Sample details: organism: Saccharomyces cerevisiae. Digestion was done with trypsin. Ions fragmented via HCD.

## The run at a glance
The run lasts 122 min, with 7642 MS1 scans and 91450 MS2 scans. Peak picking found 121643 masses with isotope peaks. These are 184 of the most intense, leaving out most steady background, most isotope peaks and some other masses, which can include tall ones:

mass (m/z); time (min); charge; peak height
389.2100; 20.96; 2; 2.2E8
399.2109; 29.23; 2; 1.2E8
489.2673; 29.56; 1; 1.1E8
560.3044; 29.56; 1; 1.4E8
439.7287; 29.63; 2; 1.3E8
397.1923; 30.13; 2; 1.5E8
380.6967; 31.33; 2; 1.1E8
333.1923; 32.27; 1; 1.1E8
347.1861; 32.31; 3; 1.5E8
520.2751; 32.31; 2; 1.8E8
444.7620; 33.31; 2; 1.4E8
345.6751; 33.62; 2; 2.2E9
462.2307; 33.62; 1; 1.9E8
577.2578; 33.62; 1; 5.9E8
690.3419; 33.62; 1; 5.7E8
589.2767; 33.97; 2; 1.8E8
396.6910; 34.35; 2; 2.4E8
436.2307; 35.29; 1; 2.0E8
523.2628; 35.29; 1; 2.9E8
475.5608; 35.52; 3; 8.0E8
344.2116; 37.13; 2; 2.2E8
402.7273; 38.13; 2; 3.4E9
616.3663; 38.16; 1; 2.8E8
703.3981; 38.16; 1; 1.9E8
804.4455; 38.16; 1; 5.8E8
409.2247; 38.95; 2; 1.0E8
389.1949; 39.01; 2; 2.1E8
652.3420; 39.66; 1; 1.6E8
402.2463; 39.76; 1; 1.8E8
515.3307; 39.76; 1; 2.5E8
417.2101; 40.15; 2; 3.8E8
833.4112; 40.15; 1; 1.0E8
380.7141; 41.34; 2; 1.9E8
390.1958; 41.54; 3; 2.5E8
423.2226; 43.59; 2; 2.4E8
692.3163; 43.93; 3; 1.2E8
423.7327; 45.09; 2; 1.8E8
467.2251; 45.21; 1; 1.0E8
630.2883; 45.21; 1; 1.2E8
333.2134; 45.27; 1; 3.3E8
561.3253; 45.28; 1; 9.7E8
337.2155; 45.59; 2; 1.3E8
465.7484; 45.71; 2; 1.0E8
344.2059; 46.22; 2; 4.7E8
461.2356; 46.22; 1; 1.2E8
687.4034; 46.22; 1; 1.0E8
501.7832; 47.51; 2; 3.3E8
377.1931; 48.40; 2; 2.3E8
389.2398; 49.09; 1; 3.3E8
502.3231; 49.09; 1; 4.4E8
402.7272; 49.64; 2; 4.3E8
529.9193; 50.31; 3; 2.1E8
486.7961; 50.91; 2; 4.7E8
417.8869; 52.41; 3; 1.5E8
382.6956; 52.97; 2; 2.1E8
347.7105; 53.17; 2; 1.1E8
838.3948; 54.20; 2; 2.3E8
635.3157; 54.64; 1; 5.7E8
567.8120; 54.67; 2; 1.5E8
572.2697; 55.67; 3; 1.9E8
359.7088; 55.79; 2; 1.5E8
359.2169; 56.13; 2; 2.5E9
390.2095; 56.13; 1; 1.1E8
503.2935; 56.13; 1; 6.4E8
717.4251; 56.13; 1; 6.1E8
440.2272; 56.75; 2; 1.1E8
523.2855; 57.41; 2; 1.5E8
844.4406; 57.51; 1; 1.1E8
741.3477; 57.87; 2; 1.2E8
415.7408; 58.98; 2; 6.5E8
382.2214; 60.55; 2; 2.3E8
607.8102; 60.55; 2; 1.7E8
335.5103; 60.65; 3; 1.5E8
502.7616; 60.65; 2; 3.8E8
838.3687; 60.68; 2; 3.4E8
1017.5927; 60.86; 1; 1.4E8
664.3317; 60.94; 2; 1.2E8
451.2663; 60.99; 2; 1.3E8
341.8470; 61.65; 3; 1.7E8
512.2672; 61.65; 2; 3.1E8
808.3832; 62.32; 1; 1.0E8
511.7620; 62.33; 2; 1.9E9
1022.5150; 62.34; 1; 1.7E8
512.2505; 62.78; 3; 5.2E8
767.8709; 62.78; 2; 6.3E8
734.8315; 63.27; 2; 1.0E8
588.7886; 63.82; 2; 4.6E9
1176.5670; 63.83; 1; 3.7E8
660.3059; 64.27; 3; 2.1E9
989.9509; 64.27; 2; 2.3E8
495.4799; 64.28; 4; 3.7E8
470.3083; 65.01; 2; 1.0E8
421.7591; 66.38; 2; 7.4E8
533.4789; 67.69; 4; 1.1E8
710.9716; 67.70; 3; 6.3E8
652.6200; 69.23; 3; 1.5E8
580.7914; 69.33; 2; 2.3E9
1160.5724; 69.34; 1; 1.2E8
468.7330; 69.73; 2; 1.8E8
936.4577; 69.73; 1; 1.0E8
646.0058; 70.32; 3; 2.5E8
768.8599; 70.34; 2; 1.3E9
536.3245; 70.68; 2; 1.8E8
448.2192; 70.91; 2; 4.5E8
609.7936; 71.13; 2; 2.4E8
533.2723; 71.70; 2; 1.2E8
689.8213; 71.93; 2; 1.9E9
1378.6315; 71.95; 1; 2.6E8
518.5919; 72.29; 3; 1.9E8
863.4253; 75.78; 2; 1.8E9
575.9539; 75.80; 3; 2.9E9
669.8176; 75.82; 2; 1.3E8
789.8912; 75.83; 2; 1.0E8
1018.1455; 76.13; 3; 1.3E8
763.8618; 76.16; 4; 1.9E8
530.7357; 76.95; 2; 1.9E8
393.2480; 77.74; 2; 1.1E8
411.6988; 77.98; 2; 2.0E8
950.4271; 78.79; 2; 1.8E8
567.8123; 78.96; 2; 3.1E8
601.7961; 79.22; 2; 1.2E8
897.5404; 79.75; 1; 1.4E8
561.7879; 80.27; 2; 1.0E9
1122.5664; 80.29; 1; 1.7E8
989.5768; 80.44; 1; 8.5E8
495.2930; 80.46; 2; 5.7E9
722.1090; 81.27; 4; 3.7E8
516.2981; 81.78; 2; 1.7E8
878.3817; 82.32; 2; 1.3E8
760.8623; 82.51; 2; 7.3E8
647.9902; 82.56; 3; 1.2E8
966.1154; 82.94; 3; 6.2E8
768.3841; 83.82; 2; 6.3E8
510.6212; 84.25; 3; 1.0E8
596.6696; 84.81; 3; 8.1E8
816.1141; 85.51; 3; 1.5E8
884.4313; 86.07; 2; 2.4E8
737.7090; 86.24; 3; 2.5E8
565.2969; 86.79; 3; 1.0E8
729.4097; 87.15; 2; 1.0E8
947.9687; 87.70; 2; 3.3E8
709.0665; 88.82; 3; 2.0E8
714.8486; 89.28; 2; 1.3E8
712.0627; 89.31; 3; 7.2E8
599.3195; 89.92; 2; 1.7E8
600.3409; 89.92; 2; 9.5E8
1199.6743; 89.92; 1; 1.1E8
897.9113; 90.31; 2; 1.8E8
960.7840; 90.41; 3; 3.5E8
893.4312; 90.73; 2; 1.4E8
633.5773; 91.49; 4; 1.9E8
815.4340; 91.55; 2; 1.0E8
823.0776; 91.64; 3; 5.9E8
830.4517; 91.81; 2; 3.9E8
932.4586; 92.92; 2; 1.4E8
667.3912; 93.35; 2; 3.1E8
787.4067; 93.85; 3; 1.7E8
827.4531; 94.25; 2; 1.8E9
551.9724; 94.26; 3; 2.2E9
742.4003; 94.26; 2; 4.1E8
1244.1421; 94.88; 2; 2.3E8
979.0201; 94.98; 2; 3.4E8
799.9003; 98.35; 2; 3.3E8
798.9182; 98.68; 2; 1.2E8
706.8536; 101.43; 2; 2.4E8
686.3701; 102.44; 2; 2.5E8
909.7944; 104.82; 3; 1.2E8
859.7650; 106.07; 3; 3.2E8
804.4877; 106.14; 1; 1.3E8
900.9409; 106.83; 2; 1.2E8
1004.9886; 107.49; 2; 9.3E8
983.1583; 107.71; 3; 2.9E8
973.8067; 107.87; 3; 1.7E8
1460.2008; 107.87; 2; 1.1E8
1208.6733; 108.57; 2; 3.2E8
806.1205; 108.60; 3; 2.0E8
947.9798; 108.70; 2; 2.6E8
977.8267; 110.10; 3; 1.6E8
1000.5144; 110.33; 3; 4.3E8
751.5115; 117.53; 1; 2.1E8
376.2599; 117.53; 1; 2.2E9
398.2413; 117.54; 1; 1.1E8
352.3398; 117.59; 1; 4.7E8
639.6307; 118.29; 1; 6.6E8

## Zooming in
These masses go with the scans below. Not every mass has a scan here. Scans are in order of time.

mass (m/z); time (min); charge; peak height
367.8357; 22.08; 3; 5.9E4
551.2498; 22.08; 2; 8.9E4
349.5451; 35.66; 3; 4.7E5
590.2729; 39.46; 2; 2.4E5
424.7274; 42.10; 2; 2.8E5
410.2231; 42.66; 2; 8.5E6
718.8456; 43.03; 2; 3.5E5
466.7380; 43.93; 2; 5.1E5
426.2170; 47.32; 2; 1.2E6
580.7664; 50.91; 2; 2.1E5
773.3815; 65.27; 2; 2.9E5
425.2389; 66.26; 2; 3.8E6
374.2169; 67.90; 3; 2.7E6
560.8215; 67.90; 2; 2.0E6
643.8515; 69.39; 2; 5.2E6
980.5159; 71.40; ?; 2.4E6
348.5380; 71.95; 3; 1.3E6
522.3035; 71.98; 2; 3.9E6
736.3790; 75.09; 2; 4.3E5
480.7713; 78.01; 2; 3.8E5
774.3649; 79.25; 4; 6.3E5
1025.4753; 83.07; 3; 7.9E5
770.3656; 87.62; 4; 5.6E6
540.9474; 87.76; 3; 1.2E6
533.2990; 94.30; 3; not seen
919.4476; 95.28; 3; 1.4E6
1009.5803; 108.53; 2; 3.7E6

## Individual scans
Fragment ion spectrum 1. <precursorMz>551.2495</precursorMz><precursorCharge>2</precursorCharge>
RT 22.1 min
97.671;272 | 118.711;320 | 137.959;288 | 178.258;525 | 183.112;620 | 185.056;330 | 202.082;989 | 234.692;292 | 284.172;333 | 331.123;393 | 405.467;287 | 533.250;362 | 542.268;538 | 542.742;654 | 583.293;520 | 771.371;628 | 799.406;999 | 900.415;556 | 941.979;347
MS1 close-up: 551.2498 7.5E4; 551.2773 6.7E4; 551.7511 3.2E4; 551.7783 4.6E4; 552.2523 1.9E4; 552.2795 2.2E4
Assignments:
y2 +HK	284.17
y5 +ANN	583.29
y7 +ST	771.37
y8 +E	900.42
b2 +SN	202.08
b3 +E	331.12
b2-NH3	185.06
Candidate sequences: {"SNESTANNHK": 0.90}

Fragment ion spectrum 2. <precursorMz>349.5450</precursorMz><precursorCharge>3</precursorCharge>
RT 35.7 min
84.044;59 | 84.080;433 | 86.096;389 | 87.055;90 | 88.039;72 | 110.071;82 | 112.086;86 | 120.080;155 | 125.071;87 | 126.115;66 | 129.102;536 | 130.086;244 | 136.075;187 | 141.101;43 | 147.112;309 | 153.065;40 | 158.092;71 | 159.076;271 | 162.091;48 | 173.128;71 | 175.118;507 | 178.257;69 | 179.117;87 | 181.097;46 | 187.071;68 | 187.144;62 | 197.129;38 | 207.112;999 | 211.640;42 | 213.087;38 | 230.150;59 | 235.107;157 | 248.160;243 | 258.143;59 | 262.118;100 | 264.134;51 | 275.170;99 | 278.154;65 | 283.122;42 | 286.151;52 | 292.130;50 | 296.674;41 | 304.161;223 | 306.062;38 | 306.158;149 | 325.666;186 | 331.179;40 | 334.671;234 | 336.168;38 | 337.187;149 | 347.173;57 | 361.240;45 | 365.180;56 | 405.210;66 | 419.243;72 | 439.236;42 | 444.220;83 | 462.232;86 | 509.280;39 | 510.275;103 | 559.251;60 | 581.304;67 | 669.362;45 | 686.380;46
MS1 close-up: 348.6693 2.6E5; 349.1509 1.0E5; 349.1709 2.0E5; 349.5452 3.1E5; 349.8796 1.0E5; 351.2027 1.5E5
Assignments:
y1 +K	147.11
y2 +T	248.16
y3 +I	361.24
b2(2+) +KK	129.10
b6	686.38
y1-NH3	130.09
y2-H2O	230.15
imm. K-NH3	84.08
imm. L/I	86.10
imm. N	87.06
imm. D	88.04
Candidate sequences: {"KKLDSNITK": 0.90}

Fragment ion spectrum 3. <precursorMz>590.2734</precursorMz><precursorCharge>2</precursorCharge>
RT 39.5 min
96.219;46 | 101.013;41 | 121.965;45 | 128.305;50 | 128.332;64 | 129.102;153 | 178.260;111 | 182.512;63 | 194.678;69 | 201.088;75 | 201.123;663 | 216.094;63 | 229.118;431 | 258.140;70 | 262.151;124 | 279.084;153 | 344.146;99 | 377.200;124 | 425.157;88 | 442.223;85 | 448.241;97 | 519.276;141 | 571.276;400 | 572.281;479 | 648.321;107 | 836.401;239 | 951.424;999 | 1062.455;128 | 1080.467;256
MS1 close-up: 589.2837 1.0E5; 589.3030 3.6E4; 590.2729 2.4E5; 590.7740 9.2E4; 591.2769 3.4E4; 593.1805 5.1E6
Assignments:
y3 +TEK	377.20
y4 +A	448.24
y5 +A	519.28
y6 +E	648.32
y8 +ST	836.40
y9 +D	951.42
y10 +E	1080.47
b2 +VE	229.12
b3 +D	344.15
y1-H2O	129.10
y2-H2O	258.14
y10-H2O	1062.46
a2	201.12
int(EA)	201.09
Candidate sequences: {"VEDSTEAATEK": 0.99}

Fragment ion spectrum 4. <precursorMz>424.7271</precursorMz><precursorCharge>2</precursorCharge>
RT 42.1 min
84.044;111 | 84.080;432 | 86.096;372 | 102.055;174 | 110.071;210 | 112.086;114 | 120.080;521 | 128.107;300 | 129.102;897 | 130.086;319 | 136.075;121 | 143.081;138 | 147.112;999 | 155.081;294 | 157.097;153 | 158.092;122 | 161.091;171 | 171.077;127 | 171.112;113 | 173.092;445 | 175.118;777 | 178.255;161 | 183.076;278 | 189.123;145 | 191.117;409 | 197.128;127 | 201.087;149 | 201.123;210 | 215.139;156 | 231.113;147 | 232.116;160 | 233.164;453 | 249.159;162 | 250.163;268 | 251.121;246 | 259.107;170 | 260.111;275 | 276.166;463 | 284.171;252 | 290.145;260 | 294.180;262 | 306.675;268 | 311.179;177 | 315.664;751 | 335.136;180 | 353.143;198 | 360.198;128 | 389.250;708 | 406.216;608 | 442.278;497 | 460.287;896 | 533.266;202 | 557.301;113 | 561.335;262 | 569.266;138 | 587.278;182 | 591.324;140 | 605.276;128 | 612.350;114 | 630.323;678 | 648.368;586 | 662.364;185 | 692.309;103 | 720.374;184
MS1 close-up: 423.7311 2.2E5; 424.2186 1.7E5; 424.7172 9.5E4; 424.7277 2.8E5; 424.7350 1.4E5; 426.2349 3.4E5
Assignments:
y1 +R	175.12
y2 +T	276.17
y3 +I	389.25
y4 +A	460.29
y5 +T	561.34
y6 +S	648.37
b2 +EA	201.09
y1-NH3	158.09
y4-H2O	442.28
b2-H2O	183.08
a1	102.06
a2	173.09
imm. E-H2O	84.04
imm. L/I	86.10
imm. R-NH3	112.09
Candidate sequences: {"EASTAITR": 0.99}

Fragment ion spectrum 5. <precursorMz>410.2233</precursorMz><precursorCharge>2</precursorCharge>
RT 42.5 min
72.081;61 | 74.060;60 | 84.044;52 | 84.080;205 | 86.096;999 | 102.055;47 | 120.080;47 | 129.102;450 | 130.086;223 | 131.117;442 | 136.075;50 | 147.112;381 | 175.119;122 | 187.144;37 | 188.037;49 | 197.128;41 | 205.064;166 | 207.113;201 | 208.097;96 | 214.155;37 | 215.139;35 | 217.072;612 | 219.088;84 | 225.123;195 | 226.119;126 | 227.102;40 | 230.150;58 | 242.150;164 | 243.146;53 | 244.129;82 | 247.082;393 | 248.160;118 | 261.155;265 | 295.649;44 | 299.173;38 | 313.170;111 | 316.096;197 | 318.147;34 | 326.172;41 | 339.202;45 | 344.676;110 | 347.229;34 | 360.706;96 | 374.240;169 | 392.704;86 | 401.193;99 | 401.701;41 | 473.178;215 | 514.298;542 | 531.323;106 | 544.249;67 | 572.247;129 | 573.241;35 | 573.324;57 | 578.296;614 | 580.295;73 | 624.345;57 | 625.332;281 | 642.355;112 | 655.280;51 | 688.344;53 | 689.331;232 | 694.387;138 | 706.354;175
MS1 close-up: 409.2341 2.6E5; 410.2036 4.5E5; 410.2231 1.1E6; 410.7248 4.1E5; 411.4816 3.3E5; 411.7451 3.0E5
Assignments:
y1 +K	147.11
y2 +N	261.16
y3 +L	374.24
y5 +GM[+15.9949]	578.30
y6 +Q	706.35
b2 +LQ	242.15
b3 +G	299.17
y1-H2O	129.10
y1-NH3	130.09
y2-H2O	243.15
y2-NH3	244.13
y5-CH4SO	514.30
y6-CH4SO	642.36
y6-NH3	689.33
b2-NH3	225.12
a2	214.16
int(GM[+15.9949]L)	318.15
imm. Q-NH3	84.04
imm. K-NH3	84.08
imm. L/I	86.10
Candidate sequences: {"LQGM[+15.9949]LNK": 0.99}

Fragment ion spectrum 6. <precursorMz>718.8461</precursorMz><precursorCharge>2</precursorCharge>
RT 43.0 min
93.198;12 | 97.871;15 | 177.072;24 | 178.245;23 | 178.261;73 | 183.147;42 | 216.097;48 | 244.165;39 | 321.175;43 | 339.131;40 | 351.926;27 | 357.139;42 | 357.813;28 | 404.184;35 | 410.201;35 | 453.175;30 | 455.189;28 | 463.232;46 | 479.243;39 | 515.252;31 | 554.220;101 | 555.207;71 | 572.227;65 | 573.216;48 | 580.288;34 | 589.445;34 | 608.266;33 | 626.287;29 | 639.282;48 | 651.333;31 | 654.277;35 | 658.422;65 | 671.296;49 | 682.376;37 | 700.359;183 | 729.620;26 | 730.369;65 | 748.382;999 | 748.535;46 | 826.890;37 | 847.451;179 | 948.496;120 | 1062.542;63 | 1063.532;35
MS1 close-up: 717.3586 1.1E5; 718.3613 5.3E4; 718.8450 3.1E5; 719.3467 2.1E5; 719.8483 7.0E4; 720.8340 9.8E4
Assignments:
y3 +SSK	321.18
y5 +SA	479.24
y6 +T	580.29
y7 +A	651.33
y8 +P	748.38
y9 +V	847.45
y10 +T	948.50
y11 +N	1062.54
y8-H2O	730.37
b4-H2O	357.14
b6-H2O	572.23
b6-NH3	573.22
b7-H2O	671.30
int(TN)	216.10
Candidate sequences: {"EGSTNTVPATSASSK": 0.99}

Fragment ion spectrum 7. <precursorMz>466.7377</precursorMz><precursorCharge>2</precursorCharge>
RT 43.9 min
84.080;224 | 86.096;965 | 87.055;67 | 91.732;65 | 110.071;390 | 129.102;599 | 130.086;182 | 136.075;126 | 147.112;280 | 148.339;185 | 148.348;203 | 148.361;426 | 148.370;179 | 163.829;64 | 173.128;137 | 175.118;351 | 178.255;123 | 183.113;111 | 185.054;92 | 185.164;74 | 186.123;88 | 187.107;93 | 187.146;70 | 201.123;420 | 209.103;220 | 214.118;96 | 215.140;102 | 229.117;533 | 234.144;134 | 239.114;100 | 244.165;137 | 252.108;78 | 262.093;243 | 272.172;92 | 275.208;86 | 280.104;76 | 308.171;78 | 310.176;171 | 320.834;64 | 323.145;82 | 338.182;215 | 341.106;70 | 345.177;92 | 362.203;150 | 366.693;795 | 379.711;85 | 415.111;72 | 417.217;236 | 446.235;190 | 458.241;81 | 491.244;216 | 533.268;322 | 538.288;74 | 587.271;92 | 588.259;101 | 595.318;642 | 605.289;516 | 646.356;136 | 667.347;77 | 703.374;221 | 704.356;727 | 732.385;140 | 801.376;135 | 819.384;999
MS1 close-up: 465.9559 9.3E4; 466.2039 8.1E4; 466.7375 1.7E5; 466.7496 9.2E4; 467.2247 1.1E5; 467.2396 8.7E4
Assignments:
y1 +K	147.11
y2 +S	234.14
y3 +Q	362.20
y4 +E	491.24
y5 +N	605.29
y6 +V	704.36
y7 +D	819.38
b2 +ID	229.12
y1-H2O	129.10
y1-NH3	130.09
y3-NH3	345.18
y5-H2O	587.27
y5-NH3	588.26
y7-H2O	801.38
b3-H2O	310.18
a2	201.12
int(VN-CO)	186.12
int(VN)	214.12
imm. K-NH3	84.08
imm. L/I	86.10
imm. N	87.06
Candidate sequences: {"IDVNEQSK": 0.99}

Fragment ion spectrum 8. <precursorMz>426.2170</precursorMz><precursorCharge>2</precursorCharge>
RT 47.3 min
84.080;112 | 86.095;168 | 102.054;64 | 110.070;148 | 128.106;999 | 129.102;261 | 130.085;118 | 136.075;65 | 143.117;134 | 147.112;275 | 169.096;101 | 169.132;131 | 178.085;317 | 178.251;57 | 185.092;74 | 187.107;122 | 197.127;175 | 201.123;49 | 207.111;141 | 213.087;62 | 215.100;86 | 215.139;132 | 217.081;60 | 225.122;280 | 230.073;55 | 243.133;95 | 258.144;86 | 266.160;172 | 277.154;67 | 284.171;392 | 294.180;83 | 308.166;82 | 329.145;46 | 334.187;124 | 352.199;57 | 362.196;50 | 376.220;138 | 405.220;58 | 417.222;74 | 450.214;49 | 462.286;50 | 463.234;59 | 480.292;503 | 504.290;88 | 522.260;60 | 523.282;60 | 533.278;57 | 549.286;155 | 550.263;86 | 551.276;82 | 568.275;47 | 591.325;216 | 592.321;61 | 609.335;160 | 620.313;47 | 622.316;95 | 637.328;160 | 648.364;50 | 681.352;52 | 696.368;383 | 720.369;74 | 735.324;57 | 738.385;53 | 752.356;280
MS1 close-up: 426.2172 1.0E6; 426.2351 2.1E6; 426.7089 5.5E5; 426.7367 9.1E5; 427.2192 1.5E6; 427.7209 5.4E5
Assignments:
y1 +K	147.11
y3 +TQ	376.22
y4 +F	523.28
y5 +N	637.33
y6 +D	752.36
b2 +VD	215.10
b3 +N	329.15
y1-H2O	129.10
y1-NH3	130.09
y2-NH3	258.14
y5-NH3	620.31
y6-NH3	735.32
a2	187.11
imm. K-NH3	84.08
Candidate sequences: {"VDNFTQK": 0.99}

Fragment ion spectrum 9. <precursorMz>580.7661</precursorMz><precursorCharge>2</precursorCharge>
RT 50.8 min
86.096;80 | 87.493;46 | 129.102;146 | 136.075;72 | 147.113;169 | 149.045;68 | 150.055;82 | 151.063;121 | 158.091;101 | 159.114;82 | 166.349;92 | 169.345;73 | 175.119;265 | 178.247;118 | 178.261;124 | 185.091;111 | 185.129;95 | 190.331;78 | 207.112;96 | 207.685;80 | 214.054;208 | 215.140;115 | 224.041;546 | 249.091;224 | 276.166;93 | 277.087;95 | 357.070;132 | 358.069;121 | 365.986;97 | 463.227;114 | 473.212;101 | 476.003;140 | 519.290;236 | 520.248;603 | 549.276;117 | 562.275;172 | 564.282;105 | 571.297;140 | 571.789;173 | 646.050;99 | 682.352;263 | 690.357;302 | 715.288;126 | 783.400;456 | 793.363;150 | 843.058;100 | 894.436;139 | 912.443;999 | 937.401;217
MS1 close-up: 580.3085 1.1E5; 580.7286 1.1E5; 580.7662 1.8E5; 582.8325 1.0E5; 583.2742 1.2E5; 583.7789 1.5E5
Assignments:
y1 +R	175.12
y2 +T	276.17
y5 +SGV	519.29
y6 +Y	682.35
y7 +T	783.40
y8 +E	912.44
b2 +TM[+15.9949]	249.09
y1-NH3	158.09
y8-H2O	894.44
b2-CH4SO	185.09
imm. Y	136.08
Candidate sequences: {"TM[+15.9949]ETYSGVTR": 0.99}

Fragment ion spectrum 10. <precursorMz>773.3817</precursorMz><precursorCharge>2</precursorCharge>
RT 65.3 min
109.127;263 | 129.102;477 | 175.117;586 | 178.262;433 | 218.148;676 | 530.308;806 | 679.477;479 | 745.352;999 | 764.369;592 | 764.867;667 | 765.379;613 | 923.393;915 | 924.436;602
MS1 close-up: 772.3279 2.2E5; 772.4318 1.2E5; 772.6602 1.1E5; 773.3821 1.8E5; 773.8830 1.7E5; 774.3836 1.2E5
Assignments:
y1 +R	175.12
y4 +RAQ	530.31
y6 +M[+15.9949]S	764.37
y6 isotope	765.38
Candidate sequences: {"KQNWSHM[+15.9949]SRAQR as its M+1 isotope": 0.50}

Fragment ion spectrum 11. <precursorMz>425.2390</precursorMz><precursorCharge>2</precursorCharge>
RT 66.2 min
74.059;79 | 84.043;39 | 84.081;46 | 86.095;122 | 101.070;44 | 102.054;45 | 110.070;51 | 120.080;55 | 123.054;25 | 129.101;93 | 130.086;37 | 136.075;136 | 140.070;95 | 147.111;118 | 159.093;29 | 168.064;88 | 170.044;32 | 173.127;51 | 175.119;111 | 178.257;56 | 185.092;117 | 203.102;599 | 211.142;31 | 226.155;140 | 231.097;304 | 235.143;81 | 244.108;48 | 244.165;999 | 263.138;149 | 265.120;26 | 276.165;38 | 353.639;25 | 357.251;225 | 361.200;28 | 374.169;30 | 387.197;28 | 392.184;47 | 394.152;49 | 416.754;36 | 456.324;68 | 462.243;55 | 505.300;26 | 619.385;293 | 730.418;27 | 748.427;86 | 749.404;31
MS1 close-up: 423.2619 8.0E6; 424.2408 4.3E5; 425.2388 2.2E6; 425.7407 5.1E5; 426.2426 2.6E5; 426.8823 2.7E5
Assignments:
y1 +K	147.11
y2 +P	244.17
y3 +L	357.25
y4 +V	456.32
y5 +Y	619.39
y6 +E	748.43
b2 +TE	231.10
y1-H2O	129.10
y1-NH3	130.09
y2-H2O	226.16
y6-H2O	730.42
a1	74.06
a2	203.10
int(YV-CO)	235.14
int(YV)	263.14
int(EYV)	392.18
imm. E-H2O	84.04
imm. K-NH3	84.08
imm. L/I	86.10
imm. E	102.05
imm. Y	136.08
Candidate sequences: {"TEYVLPK": 0.99}

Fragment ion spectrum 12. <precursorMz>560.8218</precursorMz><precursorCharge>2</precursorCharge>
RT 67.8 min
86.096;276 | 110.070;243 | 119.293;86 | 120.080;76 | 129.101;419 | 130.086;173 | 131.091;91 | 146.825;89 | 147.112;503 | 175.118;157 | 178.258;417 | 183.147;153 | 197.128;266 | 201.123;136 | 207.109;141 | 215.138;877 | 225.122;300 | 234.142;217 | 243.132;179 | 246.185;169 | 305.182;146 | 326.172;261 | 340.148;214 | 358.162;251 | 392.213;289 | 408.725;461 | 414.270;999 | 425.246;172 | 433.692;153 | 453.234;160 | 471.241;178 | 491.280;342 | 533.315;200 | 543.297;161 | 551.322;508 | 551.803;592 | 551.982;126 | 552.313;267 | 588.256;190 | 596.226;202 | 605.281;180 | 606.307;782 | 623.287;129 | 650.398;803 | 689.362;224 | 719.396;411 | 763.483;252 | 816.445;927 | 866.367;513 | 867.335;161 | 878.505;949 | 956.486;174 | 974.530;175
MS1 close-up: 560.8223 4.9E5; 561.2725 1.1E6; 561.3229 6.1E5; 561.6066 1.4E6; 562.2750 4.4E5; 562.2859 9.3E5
Assignments:
y1 +K	147.11
y2 +V	246.19
y4 +PA	414.27
y5 +H	551.32
y6 +V	650.40
y7 +I	763.48
y8 +D	878.51
b2 +EL	243.13
b3 +D	358.16
b4 +I	471.24
b9	974.53
y1-H2O	129.10
y1-NH3	130.09
b2-H2O	225.12
b3-H2O	340.15
b4-H2O	453.23
b6-H2O	689.36
a2	215.14
parent-NH3(2+)	552.31
imm. L/I	86.10
imm. H	110.07
Candidate sequences: {"ELDIVHPAVK": 0.99}

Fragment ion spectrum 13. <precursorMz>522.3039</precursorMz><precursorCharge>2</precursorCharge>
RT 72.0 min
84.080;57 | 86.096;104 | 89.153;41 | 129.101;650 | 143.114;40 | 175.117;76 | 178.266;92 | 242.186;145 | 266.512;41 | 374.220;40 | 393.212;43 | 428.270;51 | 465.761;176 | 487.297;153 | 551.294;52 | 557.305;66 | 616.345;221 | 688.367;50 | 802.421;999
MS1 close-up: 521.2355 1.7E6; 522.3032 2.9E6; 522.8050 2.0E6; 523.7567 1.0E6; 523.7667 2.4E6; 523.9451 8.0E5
Assignments:
y1 +R	175.12
y3 +AQ	374.22
y4 +L	487.30
y5 +E	616.35
y6 +W	802.42
y7(2+) +K	465.76
b2 +LK	242.19
b3 +W	428.27
b4 +E	557.31
imm. K-NH3	84.08
imm. L/I	86.10
Candidate sequences: {"LKWELAQR": 0.99}

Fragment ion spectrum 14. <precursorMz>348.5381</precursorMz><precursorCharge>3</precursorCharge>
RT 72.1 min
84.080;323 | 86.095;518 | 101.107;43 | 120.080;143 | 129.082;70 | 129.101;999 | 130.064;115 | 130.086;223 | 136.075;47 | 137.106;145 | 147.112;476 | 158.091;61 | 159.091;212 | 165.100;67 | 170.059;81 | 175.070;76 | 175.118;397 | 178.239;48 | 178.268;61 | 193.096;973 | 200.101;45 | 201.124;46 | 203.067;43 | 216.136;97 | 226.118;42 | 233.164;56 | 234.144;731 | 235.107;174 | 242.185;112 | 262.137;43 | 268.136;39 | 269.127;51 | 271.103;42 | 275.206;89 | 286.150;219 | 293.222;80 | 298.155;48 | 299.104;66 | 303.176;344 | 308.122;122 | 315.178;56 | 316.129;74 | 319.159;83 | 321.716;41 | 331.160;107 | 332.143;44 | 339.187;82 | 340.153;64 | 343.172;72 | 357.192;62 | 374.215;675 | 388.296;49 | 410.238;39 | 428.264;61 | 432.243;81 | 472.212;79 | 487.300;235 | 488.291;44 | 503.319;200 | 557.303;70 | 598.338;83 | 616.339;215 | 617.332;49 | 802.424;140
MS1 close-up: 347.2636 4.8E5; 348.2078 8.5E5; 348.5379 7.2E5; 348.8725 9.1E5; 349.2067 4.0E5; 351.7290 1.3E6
Same neutral mass as scan 13, in a different charge state and at about the same time. Shared peaks include scan 13's b2, b3, b4, y1, y3, y4, y5 and y6.
Assignments:
y1 +R	175.12
y2 +Q	303.18
y3 +A	374.22
y4 +L	487.30
y5 +E	616.34
y6 +W	802.42
b2 +LK	242.19
b3 +W	428.26
b4 +E	557.30
y1-NH3	158.09
y2-NH3	286.15
y3-NH3	357.19
imm. K-NH3	84.08
imm. L/I	86.10
imm. K	101.11
imm. W	159.09
Candidate sequences: {"LKWELAQR": 0.99}

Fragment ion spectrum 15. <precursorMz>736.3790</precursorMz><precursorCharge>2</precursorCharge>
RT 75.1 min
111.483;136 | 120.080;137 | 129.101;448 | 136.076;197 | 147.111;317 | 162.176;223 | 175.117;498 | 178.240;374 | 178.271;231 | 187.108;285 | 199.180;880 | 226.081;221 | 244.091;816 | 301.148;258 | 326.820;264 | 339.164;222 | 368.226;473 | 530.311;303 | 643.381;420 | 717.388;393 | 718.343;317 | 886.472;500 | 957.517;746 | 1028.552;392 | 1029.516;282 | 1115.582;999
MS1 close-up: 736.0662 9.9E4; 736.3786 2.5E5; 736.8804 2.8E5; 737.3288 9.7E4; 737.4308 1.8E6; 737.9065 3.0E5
Assignments:
y1 +R	175.12
y4 +IQN	530.31
y5 +L	643.38
y7 +NE	886.47
y8 +A	957.52
y9 +A	1028.55
y10 +S	1115.58
b2 +EN	244.09
b2-H2O	226.08
b3-H2O	339.16
Candidate sequences: {"ENISAANELIQNR": 0.99}

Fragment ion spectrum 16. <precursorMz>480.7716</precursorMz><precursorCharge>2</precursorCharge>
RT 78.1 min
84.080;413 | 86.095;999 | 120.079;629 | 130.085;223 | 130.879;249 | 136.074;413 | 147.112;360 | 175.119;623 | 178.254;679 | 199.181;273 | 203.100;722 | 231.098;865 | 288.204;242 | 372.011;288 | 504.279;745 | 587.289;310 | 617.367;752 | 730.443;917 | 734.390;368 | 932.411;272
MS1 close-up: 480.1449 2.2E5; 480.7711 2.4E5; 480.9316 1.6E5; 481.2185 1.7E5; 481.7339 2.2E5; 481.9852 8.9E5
Assignments:
y1 +R	175.12
y2 +L	288.20
y4 +SE	504.28
y5 +I	617.37
y6 +L	730.44
b2 +TE	231.10
a2	203.10
imm. L/I	86.10
Candidate sequences: {"TELISELR": 0.50, "TEIISEIR": 0.50}
The I/L forms fit the peaks equally well.

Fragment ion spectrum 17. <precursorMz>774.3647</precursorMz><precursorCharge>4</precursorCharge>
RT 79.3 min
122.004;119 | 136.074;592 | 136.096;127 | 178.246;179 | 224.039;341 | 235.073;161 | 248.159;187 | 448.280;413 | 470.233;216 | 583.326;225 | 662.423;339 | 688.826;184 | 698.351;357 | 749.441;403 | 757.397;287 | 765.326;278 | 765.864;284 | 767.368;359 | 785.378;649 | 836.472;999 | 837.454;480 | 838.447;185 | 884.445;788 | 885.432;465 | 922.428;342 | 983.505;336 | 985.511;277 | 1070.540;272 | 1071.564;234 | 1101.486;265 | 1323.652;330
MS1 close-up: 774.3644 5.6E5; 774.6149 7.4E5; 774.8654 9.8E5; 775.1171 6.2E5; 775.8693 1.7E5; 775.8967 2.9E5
Assignments:
y2 +TK	248.16
y4 +SL	448.28
y7 +STL	749.44
y8 +S	836.47
y9 +M[+15.9949]	983.51
y10 +S	1070.54
b4	470.23
b5 +L	583.33
b6 +D	698.35
b7 +S	785.38
b8 +V	884.45
b9 +T	985.51
b7-H2O	767.37
b17-H2O(2+)	922.43
int(SM[+15.9949])	235.07
imm. Y	136.07
Candidate sequences: {"[+42.0106]-RDGVLDSVTDQDSKDSTYSM[+15.9949]SSTLSLTK": 0.40}

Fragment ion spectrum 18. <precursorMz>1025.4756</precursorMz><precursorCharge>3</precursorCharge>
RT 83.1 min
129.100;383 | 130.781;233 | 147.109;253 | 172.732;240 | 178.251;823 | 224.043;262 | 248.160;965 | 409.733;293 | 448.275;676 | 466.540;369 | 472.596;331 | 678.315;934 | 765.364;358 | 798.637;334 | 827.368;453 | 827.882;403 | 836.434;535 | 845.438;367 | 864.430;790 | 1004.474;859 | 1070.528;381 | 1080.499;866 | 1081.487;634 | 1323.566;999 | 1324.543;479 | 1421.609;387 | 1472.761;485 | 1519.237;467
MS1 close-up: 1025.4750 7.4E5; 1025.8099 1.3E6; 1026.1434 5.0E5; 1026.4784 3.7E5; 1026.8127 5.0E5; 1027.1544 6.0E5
Assignments:
y2 +TK	248.16
y4 +SL	448.28
y10	1070.53
b6	678.32
b7 +S	765.36
b8 +V	864.43
b10 +TD	1080.50
b12 +QD	1323.57
b15(2+) +SKD	827.37
y1-H2O	129.10
y8-H2O(2+)	409.73
Candidate sequences: {"RDGVLDSVTDQDSKDSTYSM[+15.9949]SSTLSLTK plus a sodium ion in place of a proton (+21.982 Da), site not determined": 0.40}

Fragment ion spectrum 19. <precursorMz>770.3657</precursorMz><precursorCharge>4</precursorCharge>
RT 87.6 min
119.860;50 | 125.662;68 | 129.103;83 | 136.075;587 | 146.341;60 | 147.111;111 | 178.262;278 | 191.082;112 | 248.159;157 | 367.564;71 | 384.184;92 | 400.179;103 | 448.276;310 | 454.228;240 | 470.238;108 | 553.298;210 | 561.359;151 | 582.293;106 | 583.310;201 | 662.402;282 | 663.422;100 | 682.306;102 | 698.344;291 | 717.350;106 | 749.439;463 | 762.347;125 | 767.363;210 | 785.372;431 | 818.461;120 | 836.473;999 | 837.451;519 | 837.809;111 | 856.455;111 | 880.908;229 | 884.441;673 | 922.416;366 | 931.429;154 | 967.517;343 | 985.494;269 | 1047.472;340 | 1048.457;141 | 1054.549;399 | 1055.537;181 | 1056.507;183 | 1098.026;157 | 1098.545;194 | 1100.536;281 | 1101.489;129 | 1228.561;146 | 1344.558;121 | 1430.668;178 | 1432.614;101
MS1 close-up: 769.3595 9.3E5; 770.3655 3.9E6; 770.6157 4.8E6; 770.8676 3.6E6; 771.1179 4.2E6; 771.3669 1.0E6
Assignments:
y1 +K	147.11
y2 +T	248.16
y4 +SL	448.28
y5 +L	561.36
y6 +T	662.40
y7 +S	749.44
y8 +S	836.47
y9 +M	967.52
y10 +S	1054.55
y19(2+)	1047.47
y20(2+) +T	1098.03
b4	470.24
b5 +L	583.31
b6 +D	698.34
b7 +S	785.37
b8 +V	884.44
b9 +T	985.49
b10 +D	1100.54
b11 +Q	1228.56
b16(2+)	880.91
b17(2+) +T	931.43
y1-H2O	129.10
y8-H2O	818.46
b7-H2O	767.36
b7-H2O(2+)	384.18
b17-H2O(2+)	922.42
a8	856.46
imm. Y	136.08
Candidate sequences: {"[+42.0106]-RDGVLDSVTDQDSKDSTYSMSSTLSLTK": 0.75}

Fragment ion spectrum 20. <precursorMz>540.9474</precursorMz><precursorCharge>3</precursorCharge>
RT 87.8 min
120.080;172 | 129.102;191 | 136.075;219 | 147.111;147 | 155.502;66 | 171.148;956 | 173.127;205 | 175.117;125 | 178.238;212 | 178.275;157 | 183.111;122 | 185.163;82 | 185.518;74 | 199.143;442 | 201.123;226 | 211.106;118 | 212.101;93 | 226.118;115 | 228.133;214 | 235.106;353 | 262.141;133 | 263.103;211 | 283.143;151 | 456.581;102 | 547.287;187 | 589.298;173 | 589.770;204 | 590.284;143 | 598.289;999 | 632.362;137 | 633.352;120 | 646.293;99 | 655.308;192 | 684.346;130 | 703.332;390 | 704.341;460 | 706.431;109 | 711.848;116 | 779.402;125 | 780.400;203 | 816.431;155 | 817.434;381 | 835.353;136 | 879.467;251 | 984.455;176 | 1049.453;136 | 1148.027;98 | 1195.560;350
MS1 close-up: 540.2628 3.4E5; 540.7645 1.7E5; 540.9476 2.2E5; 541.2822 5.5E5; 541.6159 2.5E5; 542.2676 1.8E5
Assignments:
y1 +K	147.11
y2 +D	262.14
y4 +WV	547.29
y5 +H	684.35
y7 +NW	984.46
y9 +PN	1195.56
y9(2+)	598.29
y10(2+) +N	655.31
y11(2+) +L	711.85
b2 +VV	199.14
y1-H2O	129.10
y9-NH3(2+)	589.77
y10-H2O(2+)	646.29
y11-NH3(2+)	703.33
a2	171.15
int(NP)	212.10
int(LN)	228.13
Candidate sequences: {"VVLNPNNWHWVDK": 0.99}

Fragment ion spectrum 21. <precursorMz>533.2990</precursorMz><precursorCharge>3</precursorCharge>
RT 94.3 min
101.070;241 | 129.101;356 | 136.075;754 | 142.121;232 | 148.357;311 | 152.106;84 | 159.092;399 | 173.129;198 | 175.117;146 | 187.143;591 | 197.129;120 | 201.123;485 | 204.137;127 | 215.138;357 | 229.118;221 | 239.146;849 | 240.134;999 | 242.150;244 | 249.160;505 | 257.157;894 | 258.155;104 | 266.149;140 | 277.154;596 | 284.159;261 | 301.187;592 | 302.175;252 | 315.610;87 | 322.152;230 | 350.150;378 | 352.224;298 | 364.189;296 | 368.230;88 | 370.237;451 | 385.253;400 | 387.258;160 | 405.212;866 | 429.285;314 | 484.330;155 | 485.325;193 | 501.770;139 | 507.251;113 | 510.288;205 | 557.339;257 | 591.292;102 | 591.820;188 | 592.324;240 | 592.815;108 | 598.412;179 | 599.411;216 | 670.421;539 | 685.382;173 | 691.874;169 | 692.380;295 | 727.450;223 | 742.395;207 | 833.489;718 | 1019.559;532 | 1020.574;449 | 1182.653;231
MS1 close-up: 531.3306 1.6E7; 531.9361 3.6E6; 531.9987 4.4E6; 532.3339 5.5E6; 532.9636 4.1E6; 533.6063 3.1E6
Assignments: none
Candidate sequences: not identified

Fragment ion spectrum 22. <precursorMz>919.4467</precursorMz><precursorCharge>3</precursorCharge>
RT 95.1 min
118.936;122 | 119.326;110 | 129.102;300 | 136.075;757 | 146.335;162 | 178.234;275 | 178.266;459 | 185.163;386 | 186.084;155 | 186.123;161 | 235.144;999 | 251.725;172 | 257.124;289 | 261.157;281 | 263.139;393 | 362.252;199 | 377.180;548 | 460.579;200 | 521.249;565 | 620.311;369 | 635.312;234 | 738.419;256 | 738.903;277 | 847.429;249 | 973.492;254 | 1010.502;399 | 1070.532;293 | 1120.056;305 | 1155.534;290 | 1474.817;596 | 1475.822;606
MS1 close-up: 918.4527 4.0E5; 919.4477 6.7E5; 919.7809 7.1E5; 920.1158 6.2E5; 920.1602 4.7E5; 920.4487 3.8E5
Assignments:
y2 +NK	261.16
y4 +ME	521.25
y7 +NIV	847.43
y8 +Y	1010.50
b2 +YV	263.14
b3 +N	377.18
b6 +AAT	620.31
b10	973.49
y1-H2O	129.10
a2	235.14
int(GK)	186.12
int(NAA)	257.12
imm. Y	136.08
Candidate sequences: {"YVNAATGKPAPM[+15.9949]ISDDVYNIVMENK": 0.90}

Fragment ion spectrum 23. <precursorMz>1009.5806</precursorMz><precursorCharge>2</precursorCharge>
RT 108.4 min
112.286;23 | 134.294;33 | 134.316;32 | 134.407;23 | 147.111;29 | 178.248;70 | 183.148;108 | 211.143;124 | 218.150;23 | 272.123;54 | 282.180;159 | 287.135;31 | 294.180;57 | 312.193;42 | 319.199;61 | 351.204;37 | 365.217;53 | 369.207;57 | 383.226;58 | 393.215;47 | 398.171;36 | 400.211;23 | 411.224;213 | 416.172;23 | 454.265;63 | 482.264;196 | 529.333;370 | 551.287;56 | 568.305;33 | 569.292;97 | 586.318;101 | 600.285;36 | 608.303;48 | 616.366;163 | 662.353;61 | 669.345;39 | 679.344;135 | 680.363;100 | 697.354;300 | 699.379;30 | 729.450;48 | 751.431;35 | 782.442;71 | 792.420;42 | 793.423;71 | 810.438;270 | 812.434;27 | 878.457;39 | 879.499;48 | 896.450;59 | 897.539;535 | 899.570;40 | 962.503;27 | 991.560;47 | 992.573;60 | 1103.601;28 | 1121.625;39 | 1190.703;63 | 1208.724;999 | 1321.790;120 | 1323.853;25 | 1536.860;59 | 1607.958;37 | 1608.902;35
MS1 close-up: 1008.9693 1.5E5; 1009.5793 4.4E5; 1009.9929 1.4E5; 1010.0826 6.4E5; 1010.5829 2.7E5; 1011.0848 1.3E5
Assignments:
y1 +K	147.11
y2 +A	218.15
y3 +T	319.20
y5 +PL	529.33
y6 +S	616.37
y7 +L	729.45
y9 +PA	897.54
y12 +PTI	1208.72
y13 +I	1321.79
y16 +ASQ	1607.96
b2 +PL	211.14
b3 +A	282.18
b4 +E	411.22
b5 +A	482.26
b6 +S	569.29
b7 +Q	697.35
b8 +I	810.44
b11 +PTI	1121.63
y12-H2O	1190.70
b4-H2O	393.22
b6-H2O	551.29
b7-H2O	679.34
b8-H2O	792.42
b8-NH3	793.42
b11-H2O	1103.60
a2	183.15
a4	383.23
a5	454.27
a8	782.44
int(AEA)	272.12
int(ASQ)	287.14
int(IPT-H2O)	294.18
int(IPT)	312.19
Candidate sequences: {"PLAEASQIPTIPALSPLTAK": 0.99}

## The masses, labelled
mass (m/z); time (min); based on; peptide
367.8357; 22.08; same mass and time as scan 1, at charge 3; SNESTANNHK
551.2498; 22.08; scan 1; SNESTANNHK
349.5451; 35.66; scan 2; KKLDSNITK
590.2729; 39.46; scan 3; VEDSTEAATEK
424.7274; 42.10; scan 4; EASTAITR
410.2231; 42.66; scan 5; LQGM[+15.9949]LNK
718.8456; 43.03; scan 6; EGSTNTVPATSASSK
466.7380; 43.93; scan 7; IDVNEQSK
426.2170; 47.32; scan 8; VDNFTQK
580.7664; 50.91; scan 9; TM[+15.9949]ETYSGVTR
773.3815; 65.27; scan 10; KQNWSHM[+15.9949]SRAQR as its M+1 isotope (uncertain)
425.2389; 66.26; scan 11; TEYVLPK
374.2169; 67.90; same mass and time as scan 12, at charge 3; ELDIVHPAVK
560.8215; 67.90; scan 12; ELDIVHPAVK
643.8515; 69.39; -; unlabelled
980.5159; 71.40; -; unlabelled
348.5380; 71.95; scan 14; LKWELAQR
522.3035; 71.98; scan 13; LKWELAQR
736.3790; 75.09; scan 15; ENISAANELIQNR
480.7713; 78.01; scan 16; TELISELR (I or L uncertain)
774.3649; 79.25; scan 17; [+42.0106]-RDGVLDSVTDQDSKDSTYSM[+15.9949]SSTLSLTK (only a guess)
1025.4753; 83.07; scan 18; RDGVLDSVTDQDSKDSTYSM[+15.9949]SSTLSLTK + a sodium ion in place of a proton (+21.982 Da) (site open) (only a guess)
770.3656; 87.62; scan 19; [+42.0106]-RDGVLDSVTDQDSKDSTYSMSSTLSLTK (uncertain)
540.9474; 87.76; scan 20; VVLNPNNWHWVDK
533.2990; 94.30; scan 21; unlabelled
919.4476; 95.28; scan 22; YVNAATGKPAPM[+15.9949]ISDDVYNIVMENK
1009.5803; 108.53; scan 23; PLAEASQIPTIPALSPLTAK